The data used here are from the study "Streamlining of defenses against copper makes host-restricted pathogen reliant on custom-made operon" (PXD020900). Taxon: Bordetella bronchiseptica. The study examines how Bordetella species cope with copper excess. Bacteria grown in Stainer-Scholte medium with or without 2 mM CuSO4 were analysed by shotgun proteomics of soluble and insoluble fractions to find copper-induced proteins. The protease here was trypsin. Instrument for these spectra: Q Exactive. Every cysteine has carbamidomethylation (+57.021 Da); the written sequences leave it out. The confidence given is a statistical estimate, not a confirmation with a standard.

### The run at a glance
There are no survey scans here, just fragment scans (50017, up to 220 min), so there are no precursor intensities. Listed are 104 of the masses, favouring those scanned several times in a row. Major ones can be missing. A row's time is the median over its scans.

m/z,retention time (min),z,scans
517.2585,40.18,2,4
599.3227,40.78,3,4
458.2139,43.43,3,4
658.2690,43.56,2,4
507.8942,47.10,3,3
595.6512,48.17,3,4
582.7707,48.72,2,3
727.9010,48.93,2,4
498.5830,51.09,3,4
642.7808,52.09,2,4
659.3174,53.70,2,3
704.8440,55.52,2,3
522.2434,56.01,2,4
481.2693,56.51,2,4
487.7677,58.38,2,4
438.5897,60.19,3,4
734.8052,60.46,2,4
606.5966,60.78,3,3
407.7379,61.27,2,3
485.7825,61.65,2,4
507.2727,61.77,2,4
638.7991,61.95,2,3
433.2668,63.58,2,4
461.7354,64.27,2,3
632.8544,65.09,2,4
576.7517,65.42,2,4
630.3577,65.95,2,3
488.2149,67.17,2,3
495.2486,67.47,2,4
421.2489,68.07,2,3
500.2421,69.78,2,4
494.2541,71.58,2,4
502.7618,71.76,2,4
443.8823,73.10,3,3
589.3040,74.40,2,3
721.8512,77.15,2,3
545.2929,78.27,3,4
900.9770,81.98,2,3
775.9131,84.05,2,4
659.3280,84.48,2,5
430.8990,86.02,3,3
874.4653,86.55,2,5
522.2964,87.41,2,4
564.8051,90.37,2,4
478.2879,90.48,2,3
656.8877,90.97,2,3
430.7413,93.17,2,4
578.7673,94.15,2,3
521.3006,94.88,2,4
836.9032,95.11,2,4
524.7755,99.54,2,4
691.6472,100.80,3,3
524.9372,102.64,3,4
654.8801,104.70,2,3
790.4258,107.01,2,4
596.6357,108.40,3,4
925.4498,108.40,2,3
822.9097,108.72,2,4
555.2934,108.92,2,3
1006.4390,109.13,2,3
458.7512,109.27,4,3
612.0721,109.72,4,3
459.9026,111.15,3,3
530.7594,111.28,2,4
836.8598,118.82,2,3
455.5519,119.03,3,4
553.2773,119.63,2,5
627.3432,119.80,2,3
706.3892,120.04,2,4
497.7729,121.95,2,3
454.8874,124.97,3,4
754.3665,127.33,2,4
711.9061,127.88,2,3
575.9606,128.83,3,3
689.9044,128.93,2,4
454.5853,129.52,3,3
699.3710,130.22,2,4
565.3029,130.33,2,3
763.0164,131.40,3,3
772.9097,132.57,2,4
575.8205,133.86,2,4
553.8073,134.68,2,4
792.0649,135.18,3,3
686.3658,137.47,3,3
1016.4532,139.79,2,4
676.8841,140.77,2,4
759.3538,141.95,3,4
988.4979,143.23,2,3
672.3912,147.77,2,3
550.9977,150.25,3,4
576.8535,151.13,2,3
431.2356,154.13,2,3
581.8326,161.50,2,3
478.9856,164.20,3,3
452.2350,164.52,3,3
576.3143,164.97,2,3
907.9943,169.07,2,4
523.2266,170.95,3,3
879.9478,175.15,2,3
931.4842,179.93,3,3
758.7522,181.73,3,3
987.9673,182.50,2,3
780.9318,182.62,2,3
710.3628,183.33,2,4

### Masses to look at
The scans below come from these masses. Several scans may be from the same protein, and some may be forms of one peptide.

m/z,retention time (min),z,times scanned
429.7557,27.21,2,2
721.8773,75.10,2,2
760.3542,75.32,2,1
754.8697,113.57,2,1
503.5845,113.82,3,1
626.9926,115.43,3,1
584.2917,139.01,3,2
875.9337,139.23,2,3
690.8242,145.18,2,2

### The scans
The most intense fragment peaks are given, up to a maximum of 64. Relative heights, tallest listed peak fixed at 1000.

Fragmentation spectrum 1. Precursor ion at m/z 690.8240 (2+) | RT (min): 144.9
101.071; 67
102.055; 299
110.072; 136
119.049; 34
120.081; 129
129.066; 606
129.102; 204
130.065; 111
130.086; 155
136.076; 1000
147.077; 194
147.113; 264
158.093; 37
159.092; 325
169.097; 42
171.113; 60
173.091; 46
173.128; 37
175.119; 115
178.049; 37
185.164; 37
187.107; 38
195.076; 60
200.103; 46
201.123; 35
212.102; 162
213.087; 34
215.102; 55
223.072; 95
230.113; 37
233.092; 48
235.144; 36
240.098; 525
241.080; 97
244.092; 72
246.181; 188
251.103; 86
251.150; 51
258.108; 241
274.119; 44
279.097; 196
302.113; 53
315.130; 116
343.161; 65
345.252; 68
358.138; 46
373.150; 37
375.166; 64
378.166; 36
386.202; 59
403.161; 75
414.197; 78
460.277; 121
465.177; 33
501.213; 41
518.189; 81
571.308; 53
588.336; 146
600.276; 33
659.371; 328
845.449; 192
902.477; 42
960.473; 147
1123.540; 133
Explained peaks:
| m/z | ion |
|---|---|
| 147.113 | y1 |
| 246.181 | y2 |
| 345.252 | y3 |
| 460.277 | y4 |
| 588.336 | y5 |
| 659.371 | y6 |
| 845.449 | y7 |
| 960.473 | y8 |
| 1123.540 | y9 |
| 258.108 | b2 |
| 129.102 | y1-H2O |
| 130.086 | y1-NH3 |
| 571.308 | y5-NH3 |
| 240.098 | b2-H2O |
| 241.080 | b2-NH3 |
| 403.161 | b3-H2O |
| 518.189 | b4-H2O |
| 102.055 | a1 |
| 230.113 | a2 |
| 187.107 | internal DV-CO |
| 200.103 | internal AQ |
| 215.102 | internal DV |
| 244.092 | internal QD |
| 251.103 | internal YD-CO |
| 274.119 | internal DW-CO |
| 279.097 | internal YD |
| 302.113 | internal DW |
| 315.130 | internal AQD |
| 343.161 | internal QDV |
| 373.150 | internal DWA |
| 414.197 | internal AQDV |
| 465.177 | internal YDW |
| 101.071 | immonium Q |
| 136.076 | immonium Y |
| 159.092 | immonium W |
Peptide matches:
1. EQYDWAQDVVK [0.99]

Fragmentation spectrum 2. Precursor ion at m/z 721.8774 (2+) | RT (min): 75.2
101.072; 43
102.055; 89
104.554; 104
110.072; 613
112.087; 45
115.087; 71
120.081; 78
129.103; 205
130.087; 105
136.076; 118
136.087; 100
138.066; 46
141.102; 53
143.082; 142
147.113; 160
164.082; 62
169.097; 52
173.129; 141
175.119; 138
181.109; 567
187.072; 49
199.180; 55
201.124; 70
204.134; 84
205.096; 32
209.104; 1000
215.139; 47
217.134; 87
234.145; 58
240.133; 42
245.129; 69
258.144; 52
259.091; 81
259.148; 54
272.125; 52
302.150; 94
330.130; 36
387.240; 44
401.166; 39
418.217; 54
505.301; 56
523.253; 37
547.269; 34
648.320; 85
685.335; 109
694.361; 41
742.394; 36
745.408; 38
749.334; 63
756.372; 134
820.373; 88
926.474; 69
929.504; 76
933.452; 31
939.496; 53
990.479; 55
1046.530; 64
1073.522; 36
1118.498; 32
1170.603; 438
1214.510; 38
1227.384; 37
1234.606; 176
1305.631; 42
Explained peaks:
| m/z | ion |
|---|---|
| 147.113 | y1 |
| 234.145 | y2 |
| 505.301 | y5 |
| 929.504 | y9 |
| 143.082 | b2 |
| 272.125 | b3 |
| 401.166 | b4 |
| 129.103 | y1-H2O |
| 130.087 | y1-NH3 |
| 115.087 | a2 |
| 102.055 | immonium E |
| 110.072 | immonium H |
Peptide matches:
1. AAEELSVTHSAISK [0.99]

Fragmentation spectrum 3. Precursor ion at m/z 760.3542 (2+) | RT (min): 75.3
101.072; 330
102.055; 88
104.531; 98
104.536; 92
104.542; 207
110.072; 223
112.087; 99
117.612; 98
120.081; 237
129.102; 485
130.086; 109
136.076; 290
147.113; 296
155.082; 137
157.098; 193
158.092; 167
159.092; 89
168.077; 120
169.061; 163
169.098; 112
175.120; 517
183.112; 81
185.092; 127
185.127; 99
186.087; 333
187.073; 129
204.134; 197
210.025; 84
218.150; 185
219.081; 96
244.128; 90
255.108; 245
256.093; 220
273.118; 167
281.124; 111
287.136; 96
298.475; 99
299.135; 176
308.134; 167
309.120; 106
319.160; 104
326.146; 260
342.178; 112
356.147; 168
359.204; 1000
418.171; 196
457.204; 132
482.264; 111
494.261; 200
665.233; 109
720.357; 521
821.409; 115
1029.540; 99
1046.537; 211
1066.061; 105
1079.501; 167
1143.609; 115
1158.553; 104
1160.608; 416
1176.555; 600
Explained peaks:
| m/z | ion |
|---|---|
| 147.113 | y1 |
| 218.150 | y2 |
| 494.261 | y4 |
| 720.357 | y6 |
| 821.409 | y7 |
| 1079.501 | y10 |
| 1176.555 | y11 |
| 186.087 | b2 |
| 273.118 | b3 |
| 129.102 | y1-H2O |
| 130.086 | y1-NH3 |
| 1158.553 | y11-H2O |
| 168.077 | b2-H2O |
| 169.061 | b2-NH3 |
| 255.108 | b3-H2O |
| 256.093 | b3-NH3 |
| 326.146 | b4-H2O |
| 101.072 | a1 |
| 158.092 | a2 |
| 356.147 | internal PEE |
| 457.204 | internal PSGNT |
| 102.055 | immonium E |
| 120.081 | immonium F |
Peptide matches:
1. QGSAPSGNTPEEFAK [0.99]

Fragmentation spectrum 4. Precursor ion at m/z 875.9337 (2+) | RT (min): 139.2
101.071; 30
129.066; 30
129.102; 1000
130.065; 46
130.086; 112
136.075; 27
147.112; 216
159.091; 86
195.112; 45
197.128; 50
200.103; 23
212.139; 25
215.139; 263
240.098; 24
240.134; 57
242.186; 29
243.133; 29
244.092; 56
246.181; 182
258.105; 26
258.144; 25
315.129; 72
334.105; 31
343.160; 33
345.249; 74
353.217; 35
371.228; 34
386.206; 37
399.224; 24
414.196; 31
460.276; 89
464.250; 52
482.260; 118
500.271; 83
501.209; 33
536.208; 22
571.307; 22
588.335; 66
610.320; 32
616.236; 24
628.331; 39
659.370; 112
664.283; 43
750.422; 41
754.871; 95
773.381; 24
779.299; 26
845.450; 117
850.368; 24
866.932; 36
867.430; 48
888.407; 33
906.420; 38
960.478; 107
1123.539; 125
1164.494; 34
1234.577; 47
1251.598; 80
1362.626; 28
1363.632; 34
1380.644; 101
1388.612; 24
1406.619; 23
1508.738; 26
Relative to scan 1, the neutral mass is about 370.22 Da heavier. Shared peaks include scan 1's y2, y3, y4, y5, y6, y7, y8 and y9. Shifted by that mass: scan 1's b2 to 628.331 (b5 here).
Explained peaks:
| m/z | ion |
|---|---|
| 147.112 | y1 |
| 246.181 | y2 |
| 345.249 | y3 |
| 460.276 | y4 |
| 588.335 | y5 |
| 659.370 | y6 |
| 845.450 | y7 |
| 960.478 | y8 |
| 1123.539 | y9 |
| 1251.598 | y10 |
| 1380.644 | y11 |
| 1508.738 | y12 |
| 754.871 | y12^2+ |
| 243.133 | b2 |
| 371.228 | b3 |
| 500.271 | b4 |
| 628.331 | b5 |
| 906.420 | b7 |
| 1406.619 | b11 |
| 129.102 | y1-H2O |
| 130.086 | y1-NH3 |
| 571.307 | y5-NH3 |
| 1234.577 | y10-NH3 |
| 1362.626 | y11-H2O |
| 353.217 | b3-H2O |
| 482.260 | b4-H2O |
| 610.320 | b5-H2O |
| 773.381 | b6-H2O |
| 888.407 | b7-H2O |
| 1388.612 | b11-H2O |
| 215.139 | a2 |
| 866.932 | prec-H2O^2+ |
| 200.103 | internal AQ |
| 240.134 | internal KE-H2O |
| 242.186 | internal IK |
| 244.092 | internal QD |
| 258.144 | internal KE |
| 315.129 | internal AQD |
| 343.160 | internal QDV |
| 414.196 | internal AQDV |
| 501.209 | internal DWAQ |
| 101.071 | immonium Q |
| 136.075 | immonium Y |
| 159.091 | immonium W |
| 867.430 | prec-H2O^2+ iso1 |
| 1363.632 | y11-H2O iso1 |
Peptide matches:
1. EIKEQYDWAQDVVK [0.99]

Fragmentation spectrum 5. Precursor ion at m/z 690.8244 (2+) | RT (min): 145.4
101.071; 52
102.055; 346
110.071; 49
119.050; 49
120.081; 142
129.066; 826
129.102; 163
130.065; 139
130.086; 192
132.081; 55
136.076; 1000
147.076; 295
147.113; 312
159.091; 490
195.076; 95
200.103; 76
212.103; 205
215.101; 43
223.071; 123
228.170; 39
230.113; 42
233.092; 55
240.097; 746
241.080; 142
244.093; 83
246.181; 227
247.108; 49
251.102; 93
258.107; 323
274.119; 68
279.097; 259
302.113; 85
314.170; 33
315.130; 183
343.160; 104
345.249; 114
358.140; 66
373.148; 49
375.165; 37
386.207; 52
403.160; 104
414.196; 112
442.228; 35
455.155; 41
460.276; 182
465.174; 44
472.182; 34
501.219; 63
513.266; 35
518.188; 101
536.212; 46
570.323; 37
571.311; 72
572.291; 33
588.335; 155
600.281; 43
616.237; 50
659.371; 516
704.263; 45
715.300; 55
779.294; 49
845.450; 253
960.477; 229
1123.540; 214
The same precursor as scan 1. The peaks in common include that scan's y2, y3, y4, y5, y6, y7, y8 and y9.
Explained peaks:
| m/z | ion |
|---|---|
| 147.113 | y1 |
| 246.181 | y2 |
| 345.249 | y3 |
| 460.276 | y4 |
| 588.335 | y5 |
| 659.371 | y6 |
| 845.450 | y7 |
| 960.477 | y8 |
| 1123.540 | y9 |
| 258.107 | b2 |
| 129.102 | y1-H2O |
| 130.086 | y1-NH3 |
| 228.170 | y2-H2O |
| 570.323 | y5-H2O |
| 571.311 | y5-NH3 |
| 240.097 | b2-H2O |
| 241.080 | b2-NH3 |
| 403.160 | b3-H2O |
| 518.188 | b4-H2O |
| 704.263 | b5-H2O |
| 102.055 | a1 |
| 230.113 | a2 |
| 200.103 | internal AQ |
| 215.101 | internal DV |
| 244.093 | internal QD |
| 251.102 | internal YD-CO |
| 274.119 | internal DW-CO |
| 279.097 | internal YD |
| 302.113 | internal DW |
| 314.170 | internal DVV |
| 315.130 | internal AQD |
| 343.160 | internal QDV |
| 373.148 | internal DWA |
| 414.196 | internal AQDV |
| 442.228 | internal QDVV |
| 465.174 | internal YDW |
| 536.212 | internal YDWA |
| 101.071 | immonium Q |
| 136.076 | immonium Y |
| 159.091 | immonium W |
Peptide matches:
1. EQYDWAQDVVK [0.99]

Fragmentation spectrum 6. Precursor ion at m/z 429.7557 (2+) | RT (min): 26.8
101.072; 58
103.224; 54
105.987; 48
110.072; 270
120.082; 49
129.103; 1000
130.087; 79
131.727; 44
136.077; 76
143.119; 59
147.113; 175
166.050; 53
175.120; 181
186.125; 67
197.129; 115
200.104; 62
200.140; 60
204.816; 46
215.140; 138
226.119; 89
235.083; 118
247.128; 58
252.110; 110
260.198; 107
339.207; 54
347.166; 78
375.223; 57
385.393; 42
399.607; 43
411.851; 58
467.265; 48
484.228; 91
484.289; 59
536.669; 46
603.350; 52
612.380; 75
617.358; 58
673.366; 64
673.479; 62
Explained peaks:
| m/z | ion |
|---|---|
| 247.128 | y2 |
| 375.223 | y3 |
| 484.289 | b4 |
| 612.380 | b5 |
| 467.265 | b4-NH3 |
| 101.072 | immonium Q |
Peptide matches:
1. KQNIKLD [0.75]
2. something else [0.25]

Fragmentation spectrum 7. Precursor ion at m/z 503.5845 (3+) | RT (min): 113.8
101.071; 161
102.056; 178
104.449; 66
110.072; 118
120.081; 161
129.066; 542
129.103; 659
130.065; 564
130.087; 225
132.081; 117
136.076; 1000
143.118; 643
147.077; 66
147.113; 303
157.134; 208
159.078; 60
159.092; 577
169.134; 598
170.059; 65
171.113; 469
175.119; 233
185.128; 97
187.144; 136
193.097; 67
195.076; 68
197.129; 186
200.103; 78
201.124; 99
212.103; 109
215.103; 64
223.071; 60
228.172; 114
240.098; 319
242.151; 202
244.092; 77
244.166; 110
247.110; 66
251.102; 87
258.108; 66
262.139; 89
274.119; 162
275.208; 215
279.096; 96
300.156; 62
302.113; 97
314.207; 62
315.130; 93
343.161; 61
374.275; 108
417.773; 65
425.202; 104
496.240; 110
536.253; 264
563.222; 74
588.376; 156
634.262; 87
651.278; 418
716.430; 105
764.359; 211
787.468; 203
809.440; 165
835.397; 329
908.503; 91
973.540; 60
Relative to scan 5, this peptide measures about 128.10 Da heavier. Recurring here: scan 5's b2 and y1. Moved by the same mass: that scan's y2 to 374.275 (y3 here), y4 to 588.376 (y5 here), y5 to 716.430 (y6 here), y6 to 787.468 (y7 here), y7 to 973.540 (y8 here).
Explained peaks:
| m/z | ion |
|---|---|
| 147.113 | y1 |
| 275.208 | y2 |
| 374.275 | y3 |
| 588.376 | y5 |
| 716.430 | y6 |
| 787.468 | y7 |
| 973.540 | y8 |
| 258.108 | b2 |
| 129.103 | y1-H2O |
| 130.087 | y1-NH3 |
| 240.098 | b2-H2O |
| 102.056 | a1 |
| 315.130 | internal AQD |
| 343.161 | internal QDV |
| 101.071 | immonium Q |
| 136.076 | immonium Y |
| 159.092 | immonium W |
Peptide matches:
1. EQYDWAQDVVKK [0.99]

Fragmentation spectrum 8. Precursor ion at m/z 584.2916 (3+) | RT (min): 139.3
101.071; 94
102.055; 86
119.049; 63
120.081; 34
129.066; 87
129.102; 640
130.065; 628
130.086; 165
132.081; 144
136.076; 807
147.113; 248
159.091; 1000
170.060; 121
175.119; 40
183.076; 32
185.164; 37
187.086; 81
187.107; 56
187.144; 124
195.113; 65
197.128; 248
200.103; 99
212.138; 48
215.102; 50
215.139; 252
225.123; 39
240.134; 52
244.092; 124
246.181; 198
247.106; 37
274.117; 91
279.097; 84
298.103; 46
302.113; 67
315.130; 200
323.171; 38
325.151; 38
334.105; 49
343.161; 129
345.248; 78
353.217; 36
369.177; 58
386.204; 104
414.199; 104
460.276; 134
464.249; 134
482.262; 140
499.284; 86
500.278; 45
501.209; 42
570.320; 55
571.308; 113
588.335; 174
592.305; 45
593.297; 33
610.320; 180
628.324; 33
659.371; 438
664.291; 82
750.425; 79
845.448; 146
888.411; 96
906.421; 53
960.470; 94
Same neutral mass as scan 4, at another charge and at about the same time. Recurring here: scan 4's y1, y2, y3, y4, y5, y6, y7 and y8.
Explained peaks:
| m/z | ion |
|---|---|
| 147.113 | y1 |
| 246.181 | y2 |
| 345.248 | y3 |
| 460.276 | y4 |
| 588.335 | y5 |
| 659.371 | y6 |
| 845.448 | y7 |
| 960.470 | y8 |
| 628.324 | b5 |
| 906.421 | b7 |
| 129.102 | y1-H2O |
| 130.086 | y1-NH3 |
| 570.320 | y5-H2O |
| 571.308 | y5-NH3 |
| 225.123 | b2-H2O |
| 353.217 | b3-H2O |
| 482.262 | b4-H2O |
| 610.320 | b5-H2O |
| 888.411 | b7-H2O |
| 102.055 | a1 |
| 215.139 | a2 |
| 187.107 | internal DV-CO |
| 200.103 | internal AQ |
| 215.102 | internal DV |
| 244.092 | internal QD |
| 274.117 | internal DW-CO |
| 279.097 | internal YD |
| 302.113 | internal DW |
| 315.130 | internal AQD |
| 343.161 | internal QDV |
| 386.204 | internal KEQ |
| 414.199 | internal AQDV |
| 499.284 | internal IKEQ |
| 501.209 | internal DWAQ |
| 101.071 | immonium Q |
| 136.076 | immonium Y |
| 159.091 | immonium W |
Peptide matches:
1. EIKEQYDWAQDVVK [0.99]

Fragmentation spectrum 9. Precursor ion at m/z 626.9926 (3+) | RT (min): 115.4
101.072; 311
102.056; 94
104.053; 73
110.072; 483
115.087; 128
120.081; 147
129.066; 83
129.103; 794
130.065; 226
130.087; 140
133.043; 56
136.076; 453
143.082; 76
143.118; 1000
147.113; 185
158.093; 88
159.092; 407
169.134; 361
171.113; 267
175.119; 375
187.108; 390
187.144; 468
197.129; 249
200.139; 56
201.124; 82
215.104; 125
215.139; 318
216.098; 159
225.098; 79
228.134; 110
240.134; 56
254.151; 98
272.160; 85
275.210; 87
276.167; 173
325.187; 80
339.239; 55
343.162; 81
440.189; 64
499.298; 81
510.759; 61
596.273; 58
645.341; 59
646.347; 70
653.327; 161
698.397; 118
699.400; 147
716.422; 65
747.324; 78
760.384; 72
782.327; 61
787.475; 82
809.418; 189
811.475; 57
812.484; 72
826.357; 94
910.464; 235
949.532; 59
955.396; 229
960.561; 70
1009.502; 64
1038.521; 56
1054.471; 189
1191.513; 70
Against scan 8, this peptide measures about 128.10 Da heavier. Recurring here: that scan's y1. Moved by the same mass: scan 8's y5 to 716.422 (y6 here), y6 to 787.475 (y7 here).
Explained peaks:
| m/z | ion |
|---|---|
| 147.113 | y1 |
| 275.210 | y2 |
| 716.422 | y6 |
| 787.475 | y7 |
| 129.103 | y1-H2O |
| 130.087 | y1-NH3 |
| 699.400 | y6-NH3 |
| 102.056 | a1 |
| 215.139 | a2 |
| 101.072 | immonium Q |
| 136.076 | immonium Y |
| 159.092 | immonium W |
Peptide matches:
1. EIKEQYDWAQDVVKK [0.90]
Likely also present: DVQTGVSEYVR (2+), giving y1 175.119, b2 215.104, b3 343.162, y5 653.327, y7 809.418, y8 910.464, y9 1038.521

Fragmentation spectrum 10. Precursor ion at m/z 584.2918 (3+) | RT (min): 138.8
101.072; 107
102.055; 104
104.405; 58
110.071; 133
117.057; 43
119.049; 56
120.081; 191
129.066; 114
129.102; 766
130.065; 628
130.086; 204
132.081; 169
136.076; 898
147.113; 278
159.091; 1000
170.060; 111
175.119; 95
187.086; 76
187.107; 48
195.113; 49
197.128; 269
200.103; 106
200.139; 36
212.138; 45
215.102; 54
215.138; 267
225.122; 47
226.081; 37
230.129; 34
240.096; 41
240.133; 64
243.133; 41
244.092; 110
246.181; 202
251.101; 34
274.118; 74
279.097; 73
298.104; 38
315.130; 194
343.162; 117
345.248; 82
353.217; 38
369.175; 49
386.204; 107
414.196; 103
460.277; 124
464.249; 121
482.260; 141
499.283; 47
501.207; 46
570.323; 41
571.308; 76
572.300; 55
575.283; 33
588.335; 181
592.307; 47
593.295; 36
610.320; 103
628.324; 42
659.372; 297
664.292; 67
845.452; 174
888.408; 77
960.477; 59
The same precursor as scan 8. The peaks in common include that scan's y1, y2, y3, y4, y5, y6, y7 and y8.
Explained peaks:
| m/z | ion |
|---|---|
| 147.113 | y1 |
| 246.181 | y2 |
| 345.248 | y3 |
| 460.277 | y4 |
| 588.335 | y5 |
| 659.372 | y6 |
| 845.452 | y7 |
| 960.477 | y8 |
| 243.133 | b2 |
| 628.324 | b5 |
| 129.102 | y1-H2O |
| 130.086 | y1-NH3 |
| 570.323 | y5-H2O |
| 571.308 | y5-NH3 |
| 225.122 | b2-H2O |
| 353.217 | b3-H2O |
| 482.260 | b4-H2O |
| 610.320 | b5-H2O |
| 888.408 | b7-H2O |
| 102.055 | a1 |
| 215.138 | a2 |
| 187.107 | internal DV-CO |
| 200.103 | internal AQ |
| 215.102 | internal DV |
| 244.092 | internal QD |
| 251.101 | internal YD-CO |
| 279.097 | internal YD |
| 315.130 | internal AQD |
| 343.162 | internal QDV |
| 386.204 | internal KEQ |
| 414.196 | internal AQDV |
| 499.283 | internal IKEQ |
| 501.207 | internal DWAQ |
| 101.072 | immonium Q |
| 136.076 | immonium Y |
| 159.091 | immonium W |
Peptide matches:
1. EIKEQYDWAQDVVK [0.99]

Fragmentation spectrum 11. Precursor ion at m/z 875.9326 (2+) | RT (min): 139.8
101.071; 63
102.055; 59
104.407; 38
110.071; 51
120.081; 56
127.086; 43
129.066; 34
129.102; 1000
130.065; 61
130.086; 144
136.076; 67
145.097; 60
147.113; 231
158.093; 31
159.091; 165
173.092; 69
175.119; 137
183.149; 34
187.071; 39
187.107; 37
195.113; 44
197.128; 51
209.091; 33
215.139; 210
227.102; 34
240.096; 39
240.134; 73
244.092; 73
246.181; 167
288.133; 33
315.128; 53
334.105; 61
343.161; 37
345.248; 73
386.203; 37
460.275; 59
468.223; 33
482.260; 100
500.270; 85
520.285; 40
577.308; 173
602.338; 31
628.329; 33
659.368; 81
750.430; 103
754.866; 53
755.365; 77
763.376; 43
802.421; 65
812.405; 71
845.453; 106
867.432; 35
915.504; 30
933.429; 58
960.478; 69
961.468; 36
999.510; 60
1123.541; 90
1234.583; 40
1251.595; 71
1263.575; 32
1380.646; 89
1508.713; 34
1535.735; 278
The same precursor as scan 4. The peaks in common include scan 4's y4, y6, y7, y8, y9, y10, y11 and y12^2+.
Explained peaks:
| m/z | ion |
|---|---|
| 147.113 | y1 |
| 246.181 | y2 |
| 345.248 | y3 |
| 460.275 | y4 |
| 659.368 | y6 |
| 845.453 | y7 |
| 960.478 | y8 |
| 1123.541 | y9 |
| 1251.595 | y10 |
| 1380.646 | y11 |
| 754.866 | y12^2+ |
| 500.270 | b4 |
| 628.329 | b5 |
| 129.102 | y1-H2O |
| 130.086 | y1-NH3 |
| 1234.583 | y10-NH3 |
| 482.260 | b4-H2O |
| 102.055 | a1 |
| 215.139 | a2 |
| 867.432 | prec-NH3^2+ |
| 315.128 | internal AQD |
| 343.161 | internal QDV |
| 386.203 | internal KEQ |
| 101.071 | immonium Q |
| 136.076 | immonium Y |
| 159.091 | immonium W |
| 755.365 | y12^2+ iso1 |
Peptide matches:
1. EIKEQYDWAQDVVK [0.99]

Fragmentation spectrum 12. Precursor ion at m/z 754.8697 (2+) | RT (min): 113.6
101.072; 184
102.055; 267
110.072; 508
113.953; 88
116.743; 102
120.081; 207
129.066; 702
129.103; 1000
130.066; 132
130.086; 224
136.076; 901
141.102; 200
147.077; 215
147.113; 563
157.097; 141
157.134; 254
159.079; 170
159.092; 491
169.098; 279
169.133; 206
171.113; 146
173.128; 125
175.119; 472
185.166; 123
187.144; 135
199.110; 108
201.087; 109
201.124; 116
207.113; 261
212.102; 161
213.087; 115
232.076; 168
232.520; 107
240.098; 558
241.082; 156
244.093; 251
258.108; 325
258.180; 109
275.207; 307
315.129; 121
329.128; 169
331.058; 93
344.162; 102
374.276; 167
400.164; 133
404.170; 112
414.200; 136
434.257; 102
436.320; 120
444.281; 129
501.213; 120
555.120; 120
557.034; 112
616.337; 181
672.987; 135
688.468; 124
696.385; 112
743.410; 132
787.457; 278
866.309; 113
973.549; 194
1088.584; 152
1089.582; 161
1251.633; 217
Same neutral mass as scan 7, at another charge and at about the same time. The peaks in common include scan 7's b2, y1, y2, y3, y7 and y8.
Explained peaks:
| m/z | ion |
|---|---|
| 147.113 | y1 |
| 275.207 | y2 |
| 374.276 | y3 |
| 787.457 | y7 |
| 973.549 | y8 |
| 1088.584 | y9 |
| 1251.633 | y10 |
| 258.108 | b2 |
| 129.103 | y1-H2O |
| 130.086 | y1-NH3 |
| 258.180 | y2-NH3 |
| 240.098 | b2-H2O |
| 241.082 | b2-NH3 |
| 102.055 | a1 |
| 315.129 | internal AQD |
| 414.200 | internal AQDV |
| 501.213 | internal DWAQ |
| 101.072 | immonium Q |
| 136.076 | immonium Y |
| 159.092 | immonium W |
| 1089.582 | y9 iso1 |
Peptide matches:
1. EQYDWAQDVVKK [0.99]

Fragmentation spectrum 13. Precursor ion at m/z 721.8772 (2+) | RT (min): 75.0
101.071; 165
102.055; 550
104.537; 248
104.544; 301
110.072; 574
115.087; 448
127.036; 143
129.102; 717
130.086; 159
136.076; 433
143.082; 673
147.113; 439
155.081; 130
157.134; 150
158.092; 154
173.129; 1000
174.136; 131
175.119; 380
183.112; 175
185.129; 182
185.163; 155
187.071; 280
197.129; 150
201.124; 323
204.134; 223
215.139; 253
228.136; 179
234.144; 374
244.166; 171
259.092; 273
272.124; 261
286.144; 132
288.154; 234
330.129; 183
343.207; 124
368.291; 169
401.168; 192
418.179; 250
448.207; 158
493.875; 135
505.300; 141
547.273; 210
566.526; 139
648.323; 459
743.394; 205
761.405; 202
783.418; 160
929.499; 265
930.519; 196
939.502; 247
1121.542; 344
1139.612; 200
The same precursor as scan 2 and at about the same time. Recurring here: scan 2's b2, b3, b4, y1, y2, y5 and y9.
Explained peaks:
| m/z | ion |
|---|---|
| 147.113 | y1 |
| 234.144 | y2 |
| 505.300 | y5 |
| 743.394 | y7 |
| 929.499 | y9 |
| 143.082 | b2 |
| 272.124 | b3 |
| 401.168 | b4 |
| 129.102 | y1-H2O |
| 130.086 | y1-NH3 |
| 115.087 | a2 |
| 288.154 | internal SVT |
| 330.129 | internal AEE |
| 102.055 | immonium E |
| 110.072 | immonium H |
Peptide matches:
1. AAEELSVTHSAISK [0.99]

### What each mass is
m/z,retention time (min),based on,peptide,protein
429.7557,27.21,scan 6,KQNIKLD (uncertain),"Tripartite tricarboxylate transporter family receptor (A0ABR4RAC9), if the peptide is right"
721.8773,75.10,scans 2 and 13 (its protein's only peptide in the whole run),AAEELSVTHSAISK,HTH-type transcriptional regulator TrpI (A0ABR4RI28) (rests on one peptide)
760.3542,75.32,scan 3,QGSAPSGNTPEEFAK,Tripartite tricarboxylate transporter family receptor (A0ABR4RAC9)
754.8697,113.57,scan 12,EQYDWAQDVVKK,Tripartite tricarboxylate transporter family receptor (A0ABR4RAC9)
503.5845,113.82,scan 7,EQYDWAQDVVKK,Tripartite tricarboxylate transporter family receptor (A0ABR4RAC9)
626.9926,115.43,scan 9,EIKEQYDWAQDVVKK,Tripartite tricarboxylate transporter family receptor (A0ABR4RAC9)
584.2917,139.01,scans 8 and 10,EIKEQYDWAQDVVK,Tripartite tricarboxylate transporter family receptor (A0ABR4RAC9)
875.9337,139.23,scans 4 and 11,EIKEQYDWAQDVVK,Tripartite tricarboxylate transporter family receptor (A0ABR4RAC9)
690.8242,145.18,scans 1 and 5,EQYDWAQDVVK,Tripartite tricarboxylate transporter family receptor (A0ABR4RAC9)

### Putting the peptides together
- Scans 1, 3, 4, 5, 7, 8, 9, 10, 11 and 12: 5 peptides of Tripartite tricarboxylate transporter family receptor (L490_3873, A0ABR4RAC9). These scans cover residues 292-321 of its 327 residues. Scan 6 may belong here too.